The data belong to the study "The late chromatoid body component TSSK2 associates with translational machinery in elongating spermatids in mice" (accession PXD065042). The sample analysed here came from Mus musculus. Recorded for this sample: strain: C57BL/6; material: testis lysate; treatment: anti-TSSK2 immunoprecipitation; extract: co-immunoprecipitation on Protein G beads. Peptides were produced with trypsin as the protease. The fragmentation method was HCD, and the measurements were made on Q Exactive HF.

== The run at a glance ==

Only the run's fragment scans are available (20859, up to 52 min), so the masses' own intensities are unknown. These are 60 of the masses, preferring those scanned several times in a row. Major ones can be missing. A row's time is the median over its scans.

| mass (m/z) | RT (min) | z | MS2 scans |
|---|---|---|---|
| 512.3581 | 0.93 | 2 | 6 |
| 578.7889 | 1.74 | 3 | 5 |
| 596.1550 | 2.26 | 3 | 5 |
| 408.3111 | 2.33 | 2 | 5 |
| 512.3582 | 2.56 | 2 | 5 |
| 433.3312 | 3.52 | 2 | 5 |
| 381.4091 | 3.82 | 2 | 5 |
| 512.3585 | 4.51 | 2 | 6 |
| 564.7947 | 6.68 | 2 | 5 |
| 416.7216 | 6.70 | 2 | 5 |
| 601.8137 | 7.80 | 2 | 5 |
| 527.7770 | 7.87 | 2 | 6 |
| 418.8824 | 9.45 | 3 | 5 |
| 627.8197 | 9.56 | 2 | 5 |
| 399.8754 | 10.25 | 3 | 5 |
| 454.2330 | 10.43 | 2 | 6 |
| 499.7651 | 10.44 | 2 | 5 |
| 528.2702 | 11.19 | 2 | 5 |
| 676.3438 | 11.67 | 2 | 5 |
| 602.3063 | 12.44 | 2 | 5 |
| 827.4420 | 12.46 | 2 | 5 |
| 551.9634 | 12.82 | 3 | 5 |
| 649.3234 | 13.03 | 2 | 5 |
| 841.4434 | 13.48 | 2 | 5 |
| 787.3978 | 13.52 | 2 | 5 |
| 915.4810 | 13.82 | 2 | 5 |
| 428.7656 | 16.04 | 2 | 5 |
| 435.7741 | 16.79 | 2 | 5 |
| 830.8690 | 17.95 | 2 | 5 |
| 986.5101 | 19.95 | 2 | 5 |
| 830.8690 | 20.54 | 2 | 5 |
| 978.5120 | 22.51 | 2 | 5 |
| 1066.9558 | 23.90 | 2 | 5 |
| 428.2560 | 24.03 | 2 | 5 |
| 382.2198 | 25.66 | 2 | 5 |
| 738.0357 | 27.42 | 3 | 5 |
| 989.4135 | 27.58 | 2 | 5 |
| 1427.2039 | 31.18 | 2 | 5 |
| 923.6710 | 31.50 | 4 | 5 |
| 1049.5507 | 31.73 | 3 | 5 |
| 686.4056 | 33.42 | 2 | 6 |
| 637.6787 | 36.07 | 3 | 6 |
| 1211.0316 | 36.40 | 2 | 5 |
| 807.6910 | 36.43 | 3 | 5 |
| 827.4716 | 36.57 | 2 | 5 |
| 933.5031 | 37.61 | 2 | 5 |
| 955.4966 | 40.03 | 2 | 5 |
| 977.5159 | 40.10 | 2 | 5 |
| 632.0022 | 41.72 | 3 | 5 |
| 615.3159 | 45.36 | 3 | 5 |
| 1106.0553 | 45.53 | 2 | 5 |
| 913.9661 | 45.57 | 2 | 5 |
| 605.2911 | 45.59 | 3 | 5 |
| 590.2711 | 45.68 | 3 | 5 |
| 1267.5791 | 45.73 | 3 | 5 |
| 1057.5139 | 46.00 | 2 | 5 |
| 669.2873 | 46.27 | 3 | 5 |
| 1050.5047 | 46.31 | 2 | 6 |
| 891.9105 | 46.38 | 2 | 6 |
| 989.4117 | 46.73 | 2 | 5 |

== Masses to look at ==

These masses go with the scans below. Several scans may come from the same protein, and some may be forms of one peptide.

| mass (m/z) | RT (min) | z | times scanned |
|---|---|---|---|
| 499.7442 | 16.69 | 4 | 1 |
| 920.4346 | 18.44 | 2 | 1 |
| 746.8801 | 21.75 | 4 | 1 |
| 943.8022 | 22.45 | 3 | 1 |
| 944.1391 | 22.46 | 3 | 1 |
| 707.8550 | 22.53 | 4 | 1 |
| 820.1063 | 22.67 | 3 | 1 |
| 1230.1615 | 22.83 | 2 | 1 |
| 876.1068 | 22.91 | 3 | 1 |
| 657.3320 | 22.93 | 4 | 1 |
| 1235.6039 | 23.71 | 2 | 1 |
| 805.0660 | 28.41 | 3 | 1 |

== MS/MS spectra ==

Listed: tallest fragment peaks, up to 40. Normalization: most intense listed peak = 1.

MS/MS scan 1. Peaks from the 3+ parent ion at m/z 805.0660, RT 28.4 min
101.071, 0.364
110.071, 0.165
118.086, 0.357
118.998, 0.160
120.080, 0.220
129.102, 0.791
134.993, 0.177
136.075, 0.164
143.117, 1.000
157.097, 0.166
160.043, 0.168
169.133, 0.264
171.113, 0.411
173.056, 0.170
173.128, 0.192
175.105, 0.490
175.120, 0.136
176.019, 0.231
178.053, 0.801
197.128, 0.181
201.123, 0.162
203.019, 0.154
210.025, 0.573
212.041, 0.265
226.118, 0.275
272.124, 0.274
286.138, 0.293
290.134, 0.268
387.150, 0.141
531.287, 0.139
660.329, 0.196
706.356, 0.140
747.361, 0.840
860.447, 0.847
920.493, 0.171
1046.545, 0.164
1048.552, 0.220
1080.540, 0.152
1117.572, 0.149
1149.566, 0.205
Annotated peaks: y1 = 175.12, y4 = 531.29, y5 = 660.33, y6 = 747.36, y7 = 860.45, y9 = 1046.55, b6 = 706.36, b8 = 920.49, b9 = 1048.55, b10-H2O = 1117.57, immonium Q = 101.07, immonium H = 110.07
Call: VNQHVQTLQSECSVLSENLER
Certainty: 0.99
Source protein: Testis-specific serine kinase substrate (Tsks, O54887)

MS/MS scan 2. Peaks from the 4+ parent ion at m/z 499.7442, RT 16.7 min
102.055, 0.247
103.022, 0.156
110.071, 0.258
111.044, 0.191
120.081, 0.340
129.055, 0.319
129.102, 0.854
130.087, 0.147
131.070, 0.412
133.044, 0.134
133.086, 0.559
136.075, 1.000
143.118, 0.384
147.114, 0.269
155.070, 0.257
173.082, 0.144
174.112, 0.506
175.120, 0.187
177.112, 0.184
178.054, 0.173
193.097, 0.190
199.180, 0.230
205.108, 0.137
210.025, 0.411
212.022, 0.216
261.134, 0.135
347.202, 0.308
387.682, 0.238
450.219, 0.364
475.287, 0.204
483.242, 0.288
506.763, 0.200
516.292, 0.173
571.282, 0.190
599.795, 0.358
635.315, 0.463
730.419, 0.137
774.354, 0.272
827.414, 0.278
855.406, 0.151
Annotated peaks: y1 = 147.11, y4 = 475.29, y5 = 635.32, y7 = 855.41, b7^2+ = 450.22, b8^2+ = 506.76, b9^2+ = 571.28, b10^2+ = 599.80, y1-H2O = 129.10, y1-NH3 = 130.09, immonium E = 102.06, immonium C(cam) = 133.04, immonium Y = 136.08
Call: RRQEAEELEGYC[+57.0215]SQLK
Certainty: 0.90
Source protein: Testis-specific serine kinase substrate (Tsks, O54887)

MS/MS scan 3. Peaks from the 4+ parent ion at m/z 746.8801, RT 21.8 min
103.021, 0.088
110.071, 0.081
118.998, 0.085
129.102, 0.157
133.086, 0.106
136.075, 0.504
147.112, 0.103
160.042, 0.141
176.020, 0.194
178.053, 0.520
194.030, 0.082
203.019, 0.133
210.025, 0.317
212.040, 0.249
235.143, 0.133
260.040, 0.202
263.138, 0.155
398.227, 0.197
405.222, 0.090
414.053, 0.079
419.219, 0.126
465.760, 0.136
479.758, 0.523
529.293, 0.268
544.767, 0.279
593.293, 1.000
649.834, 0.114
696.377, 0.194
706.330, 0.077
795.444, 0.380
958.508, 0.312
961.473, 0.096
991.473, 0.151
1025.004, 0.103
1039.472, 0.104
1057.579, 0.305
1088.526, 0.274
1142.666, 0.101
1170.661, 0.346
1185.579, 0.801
Annotated peaks: y17^2+ = 1025.00, b7^2+ = 419.22, immonium H = 110.07
Call: TTRVNQHVQTLQSEC[+57.0215]SVLSENLERR
Certainty: 0.60
Source protein: Testis-specific serine kinase substrate (Tsks, O54887), if the peptide is right

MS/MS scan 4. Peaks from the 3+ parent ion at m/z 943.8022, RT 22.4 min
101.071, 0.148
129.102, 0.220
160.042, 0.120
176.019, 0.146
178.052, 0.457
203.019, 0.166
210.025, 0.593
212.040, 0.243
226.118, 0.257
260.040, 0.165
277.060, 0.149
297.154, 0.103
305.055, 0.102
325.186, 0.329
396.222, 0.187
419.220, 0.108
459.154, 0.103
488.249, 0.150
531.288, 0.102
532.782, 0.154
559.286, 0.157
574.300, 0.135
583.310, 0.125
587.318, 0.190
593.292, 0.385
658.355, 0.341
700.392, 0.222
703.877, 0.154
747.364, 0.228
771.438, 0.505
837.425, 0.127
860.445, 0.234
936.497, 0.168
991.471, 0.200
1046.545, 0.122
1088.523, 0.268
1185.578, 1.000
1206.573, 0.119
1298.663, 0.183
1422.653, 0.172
Annotated peaks: y4 = 531.29, y6 = 747.36, y7 = 860.45, y9 = 1046.55, y10 = 1206.57, y12 = 1422.65, b7 = 837.43, b7^2+ = 419.22, b8 = 936.50, b9^2+ = 532.78, b10^2+ = 583.31, b12^2+ = 703.88, b10-H2O^2+ = 574.30, immonium Q = 101.07
Call: TTRVNQHVQTLQSEC[+57.0215]SVLSENLER with an M+1 precursor
Certainty: 0.90
Source protein: Testis-specific serine kinase substrate (Tsks, O54887)

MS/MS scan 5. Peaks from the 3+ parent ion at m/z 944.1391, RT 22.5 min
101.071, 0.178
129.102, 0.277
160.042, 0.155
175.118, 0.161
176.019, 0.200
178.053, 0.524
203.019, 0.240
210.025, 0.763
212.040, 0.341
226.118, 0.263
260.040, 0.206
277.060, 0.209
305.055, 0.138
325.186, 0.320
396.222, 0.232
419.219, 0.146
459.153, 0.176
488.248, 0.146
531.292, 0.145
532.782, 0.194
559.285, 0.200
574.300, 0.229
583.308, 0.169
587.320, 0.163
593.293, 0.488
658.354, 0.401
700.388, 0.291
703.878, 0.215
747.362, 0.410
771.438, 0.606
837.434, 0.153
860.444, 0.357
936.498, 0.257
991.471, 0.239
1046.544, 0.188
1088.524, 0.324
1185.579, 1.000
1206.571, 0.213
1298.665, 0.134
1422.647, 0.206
Annotated peaks: y1 = 175.12, y4 = 531.29, y6 = 747.36, y7 = 860.44, y9 = 1046.54, y10 = 1206.57, y12 = 1422.65, b7 = 837.43, b7^2+ = 419.22, b8 = 936.50, b9^2+ = 532.78, b10^2+ = 583.31, b12^2+ = 703.88, b10-H2O^2+ = 574.30, immonium Q = 101.07
Call: TTRVNQHVQTLQSEC[+57.0215]SVLSENLER with an M+2 precursor
Certainty: 0.90
Source protein: Testis-specific serine kinase substrate (Tsks, O54887)

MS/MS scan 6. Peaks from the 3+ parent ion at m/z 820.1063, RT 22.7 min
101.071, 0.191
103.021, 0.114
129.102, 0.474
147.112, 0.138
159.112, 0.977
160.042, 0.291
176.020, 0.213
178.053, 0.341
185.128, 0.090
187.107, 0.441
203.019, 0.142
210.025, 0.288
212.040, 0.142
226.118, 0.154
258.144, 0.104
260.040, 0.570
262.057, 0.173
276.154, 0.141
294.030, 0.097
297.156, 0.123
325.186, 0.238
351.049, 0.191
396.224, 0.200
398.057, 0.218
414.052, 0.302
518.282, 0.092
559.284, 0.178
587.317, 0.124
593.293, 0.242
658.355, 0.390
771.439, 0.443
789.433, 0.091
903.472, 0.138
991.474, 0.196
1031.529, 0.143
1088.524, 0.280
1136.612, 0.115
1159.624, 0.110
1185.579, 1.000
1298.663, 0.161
Annotated peaks: y1 = 147.11, y2 = 276.15, y4 = 518.28, y7 = 789.43, y8 = 903.47, y9 = 1031.53, y10 = 1159.62, y20^2+ = 1136.61, b2 = 187.11, y1-H2O = 129.10, y2-H2O = 258.14, a2 = 159.11, immonium Q = 101.07
Call: SVEDAEIKTNVLKQNSALLEEK
Certainty: 0.90
Source protein: Testis-specific serine kinase substrate (Tsks, O54887)

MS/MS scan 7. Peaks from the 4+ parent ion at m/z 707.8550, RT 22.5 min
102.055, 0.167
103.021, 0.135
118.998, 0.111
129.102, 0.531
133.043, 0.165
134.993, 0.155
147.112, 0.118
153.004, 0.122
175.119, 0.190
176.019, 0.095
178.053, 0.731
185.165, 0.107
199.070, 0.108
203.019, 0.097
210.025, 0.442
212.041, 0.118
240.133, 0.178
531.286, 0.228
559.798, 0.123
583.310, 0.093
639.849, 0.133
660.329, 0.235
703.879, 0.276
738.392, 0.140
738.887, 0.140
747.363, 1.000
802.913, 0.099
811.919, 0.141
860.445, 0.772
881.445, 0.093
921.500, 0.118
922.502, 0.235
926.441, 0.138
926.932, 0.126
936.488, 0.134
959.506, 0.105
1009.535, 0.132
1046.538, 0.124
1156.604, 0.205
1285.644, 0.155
Against scan 1, the neutral mass is about 415.21 Da heavier. Recurring here: scan 1's y1, y4, y5, y6, y7 and y9.
Annotated peaks: y1 = 175.12, y4 = 531.29, y5 = 660.33, y6 = 747.36, y7 = 860.45, y8 = 959.51, y9 = 1046.54, b8 = 936.49, b10^2+ = 583.31, b11^2+ = 639.85, b12^2+ = 703.88, b14^2+ = 811.92, b13-H2O^2+ = 738.39, b13-NH3^2+ = 738.89, b14-H2O^2+ = 802.91, b16-H2O^2+ = 926.44, b16-NH3^2+ = 926.93, immonium E = 102.06, immonium C(cam) = 133.04
Call: TTRVNQHVQTLQSEC[+57.0215]SVLSENLER
Certainty: 0.99
Source protein: Testis-specific serine kinase substrate (Tsks, O54887)

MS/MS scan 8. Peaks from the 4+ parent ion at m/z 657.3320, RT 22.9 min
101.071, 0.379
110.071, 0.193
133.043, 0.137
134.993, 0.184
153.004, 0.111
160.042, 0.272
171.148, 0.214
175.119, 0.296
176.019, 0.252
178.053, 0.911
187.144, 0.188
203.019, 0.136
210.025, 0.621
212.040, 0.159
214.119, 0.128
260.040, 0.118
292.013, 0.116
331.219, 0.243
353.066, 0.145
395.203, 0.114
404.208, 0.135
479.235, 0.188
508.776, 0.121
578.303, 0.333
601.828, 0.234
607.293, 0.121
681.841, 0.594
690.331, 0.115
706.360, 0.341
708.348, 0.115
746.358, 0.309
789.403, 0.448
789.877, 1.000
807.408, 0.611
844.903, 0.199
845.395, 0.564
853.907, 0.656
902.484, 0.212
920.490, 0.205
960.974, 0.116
Against scan 1, this peptide measures about 213.12 Da heavier. Shared peaks include scan 1's b6, b8 and y1.
Annotated peaks: y1 = 175.12, y2 = 331.22, y8^2+ = 508.78, y10^2+ = 601.83, y11^2+ = 681.84, y12^2+ = 746.36, y13^2+ = 789.88, y14^2+ = 853.91, y16^2+ = 960.97, b2 = 214.12, b4 = 479.24, b5 = 578.30, b6 = 706.36, b7 = 807.41, b7^2+ = 404.21, b8 = 920.49, y14-H2O^2+ = 844.90, y14-NH3^2+ = 845.40, b7-H2O = 789.40, b7-H2O^2+ = 395.20, b8-H2O = 902.48, immonium Q = 101.07, immonium H = 110.07, immonium C(cam) = 133.04
Call: VNQHVQTLQSEC[+57.0215]SVLSENLERR
Certainty: 0.99
Source protein: Testis-specific serine kinase substrate (Tsks, O54887)

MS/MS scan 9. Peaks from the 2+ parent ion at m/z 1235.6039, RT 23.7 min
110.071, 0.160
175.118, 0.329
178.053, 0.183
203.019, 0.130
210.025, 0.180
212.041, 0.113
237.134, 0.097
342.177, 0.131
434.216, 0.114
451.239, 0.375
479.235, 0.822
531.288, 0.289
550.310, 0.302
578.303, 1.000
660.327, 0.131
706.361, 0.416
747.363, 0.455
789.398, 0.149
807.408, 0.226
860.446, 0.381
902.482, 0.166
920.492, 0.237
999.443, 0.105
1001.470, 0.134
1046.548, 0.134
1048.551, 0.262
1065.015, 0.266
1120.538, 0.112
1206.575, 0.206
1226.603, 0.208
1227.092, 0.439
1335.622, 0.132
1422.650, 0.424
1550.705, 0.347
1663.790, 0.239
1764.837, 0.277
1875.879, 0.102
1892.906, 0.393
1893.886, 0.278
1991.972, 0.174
Against scan 1, the neutral mass is about 57.02 Da heavier. Shared peaks include scan 1's b8, b9, y1, y4, y5, y6, y7 and y9.
Annotated peaks: y1 = 175.12, y4 = 531.29, y5 = 660.33, y6 = 747.36, y7 = 860.45, y9 = 1046.55, y10 = 1206.58, y11 = 1335.62, y12 = 1422.65, y13 = 1550.71, y14 = 1663.79, y15 = 1764.84, y16 = 1892.91, y17 = 1991.97, y18^2+ = 1065.02, b3 = 342.18, b4 = 479.24, b5 = 578.30, b6 = 706.36, b7 = 807.41, b8 = 920.49, b9 = 1048.55, y16-NH3 = 1875.88, y19-NH3^2+ = 1120.54, b7-H2O = 789.40, b8-H2O = 902.48, a4 = 451.24, a5 = 550.31, parent-H2O^2+ = 1226.60, parent-NH3^2+ = 1227.09, HV internal = 237.13, immonium H = 110.07
Call: VNQHVQTLQSEC[+57.0215]SVLSENLER
Certainty: 0.99
Source protein: Testis-specific serine kinase substrate (Tsks, O54887)

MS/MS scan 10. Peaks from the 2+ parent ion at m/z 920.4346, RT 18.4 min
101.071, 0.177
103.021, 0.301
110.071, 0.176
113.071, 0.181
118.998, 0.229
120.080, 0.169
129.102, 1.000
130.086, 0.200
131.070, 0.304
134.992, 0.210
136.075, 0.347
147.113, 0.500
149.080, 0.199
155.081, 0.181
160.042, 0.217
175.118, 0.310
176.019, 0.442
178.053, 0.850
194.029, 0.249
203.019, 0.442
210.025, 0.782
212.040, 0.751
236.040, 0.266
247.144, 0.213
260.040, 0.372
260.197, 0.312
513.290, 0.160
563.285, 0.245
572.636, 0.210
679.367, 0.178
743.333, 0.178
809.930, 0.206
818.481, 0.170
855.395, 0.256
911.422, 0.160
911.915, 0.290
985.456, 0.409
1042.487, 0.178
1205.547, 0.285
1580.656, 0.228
Annotated peaks: y1 = 147.11, y2 = 260.20, y7 = 855.40, b6 = 743.33, b8 = 985.46, b9 = 1042.49, b10 = 1205.55, b13 = 1580.66, y1-H2O = 129.10, y1-NH3 = 130.09, parent-H2O^2+ = 911.42, parent-NH3^2+ = 911.92, immonium Q = 101.07, immonium Y = 136.08
Call: RQEAEELEGYC[+57.0215]SQLK
Certainty: 0.90
Source protein: Testis-specific serine kinase substrate (Tsks, O54887)

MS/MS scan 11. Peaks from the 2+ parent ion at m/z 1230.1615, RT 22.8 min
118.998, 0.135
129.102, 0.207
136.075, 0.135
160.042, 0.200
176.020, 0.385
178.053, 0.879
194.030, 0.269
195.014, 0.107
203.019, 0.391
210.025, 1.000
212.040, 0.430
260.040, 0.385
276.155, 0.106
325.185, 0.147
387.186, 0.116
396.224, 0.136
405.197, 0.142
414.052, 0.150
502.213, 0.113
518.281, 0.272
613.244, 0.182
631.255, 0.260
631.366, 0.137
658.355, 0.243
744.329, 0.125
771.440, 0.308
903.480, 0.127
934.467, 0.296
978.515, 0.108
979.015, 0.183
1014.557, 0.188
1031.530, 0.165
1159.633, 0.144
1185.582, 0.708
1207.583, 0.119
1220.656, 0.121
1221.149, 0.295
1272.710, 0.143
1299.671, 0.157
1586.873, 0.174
Annotated peaks: y2 = 276.16, y3 = 405.20, y4 = 518.28, y5 = 631.37, y8 = 903.48, y9 = 1031.53, y10 = 1159.63, y11 = 1272.71, y14 = 1586.87, y18^2+ = 1014.56, b5 = 502.21, b6 = 631.26, b7 = 744.33, b12 = 1299.67, y1-H2O = 129.10, y3-H2O = 387.19, b6-H2O = 613.24, parent-H2O^2+ = 1220.66, parent-NH3^2+ = 1221.15
Call: SVEDAEIKTNVLKQNSALLEEK with an M+1 precursor
Certainty: 0.99
Source protein: Testis-specific serine kinase substrate (Tsks, O54887)

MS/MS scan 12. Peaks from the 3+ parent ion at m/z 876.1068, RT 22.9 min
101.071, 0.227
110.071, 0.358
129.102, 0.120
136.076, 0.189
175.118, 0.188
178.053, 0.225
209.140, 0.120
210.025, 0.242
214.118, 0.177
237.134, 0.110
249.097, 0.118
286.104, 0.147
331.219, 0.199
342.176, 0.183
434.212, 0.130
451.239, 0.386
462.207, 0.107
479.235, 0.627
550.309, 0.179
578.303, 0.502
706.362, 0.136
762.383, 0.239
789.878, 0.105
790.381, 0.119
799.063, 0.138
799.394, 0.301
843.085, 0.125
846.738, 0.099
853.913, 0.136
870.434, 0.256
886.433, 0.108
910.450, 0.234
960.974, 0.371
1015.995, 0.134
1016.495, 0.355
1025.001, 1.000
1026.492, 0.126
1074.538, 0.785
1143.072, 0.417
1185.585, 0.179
Same neutral mass as scan 8, in a different charge state and at about the same time. Recurring here: scan 8's b4, b5, b6, y1, y2, y13^2+, y14^2+ and y16^2+.
Annotated peaks: y1 = 175.12, y2 = 331.22, y13^2+ = 789.88, y14^2+ = 853.91, y15^2+ = 910.45, y16^2+ = 960.97, y17^2+ = 1025.00, y18^2+ = 1074.54, y19^2+ = 1143.07, y19^3+ = 762.38, y21^3+ = 843.09, b2 = 214.12, b3 = 342.18, b4 = 479.24, b5 = 578.30, b6 = 706.36, y7-NH3 = 886.43, y17-H2O^2+ = 1016.00, y17-NH3^2+ = 1016.50, b4-NH3 = 462.21, b7-NH3 = 790.38, a4 = 451.24, a5 = 550.31, parent-NH3^3+ = 870.43, HV-CO internal = 209.14, HV internal = 237.13, immonium Q = 101.07, immonium H = 110.07
Call: VNQHVQTLQSEC[+57.0215]SVLSENLERR
Certainty: 0.90
Source protein: Testis-specific serine kinase substrate (Tsks, O54887)

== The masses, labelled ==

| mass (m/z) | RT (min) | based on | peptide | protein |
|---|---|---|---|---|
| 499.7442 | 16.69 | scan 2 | RRQEAEELEGYC[+57.0215]SQLK | Tsks |
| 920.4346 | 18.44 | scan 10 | RQEAEELEGYC[+57.0215]SQLK | Tsks |
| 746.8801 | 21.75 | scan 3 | TTRVNQHVQTLQSEC[+57.0215]SVLSENLERR (uncertain) | Tsks, if the peptide is right |
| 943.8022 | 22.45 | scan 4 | TTRVNQHVQTLQSEC[+57.0215]SVLSENLER with an M+1 precursor | Tsks |
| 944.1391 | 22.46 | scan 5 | TTRVNQHVQTLQSEC[+57.0215]SVLSENLER with an M+2 precursor | Tsks |
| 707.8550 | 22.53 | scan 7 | TTRVNQHVQTLQSEC[+57.0215]SVLSENLER | Tsks |
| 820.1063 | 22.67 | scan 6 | SVEDAEIKTNVLKQNSALLEEK | Tsks |
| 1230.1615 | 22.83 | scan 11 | SVEDAEIKTNVLKQNSALLEEK with an M+1 precursor | Tsks |
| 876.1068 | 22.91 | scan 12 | VNQHVQTLQSEC[+57.0215]SVLSENLERR | Tsks |
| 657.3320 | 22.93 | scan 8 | VNQHVQTLQSEC[+57.0215]SVLSENLERR | Tsks |
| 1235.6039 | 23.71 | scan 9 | VNQHVQTLQSEC[+57.0215]SVLSENLER | Tsks |
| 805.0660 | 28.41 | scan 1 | VNQHVQTLQSECSVLSENLER | Tsks |

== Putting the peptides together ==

- Scans 1, 2, 4, 5, 6, 7, 8, 9, 10, 11 and 12: 6 peptides of Testis-specific serine kinase substrate (Tsks, O54887). These scans cover residues 152-191 and 209-230 of its 585 residues. Scan 3 may belong here too.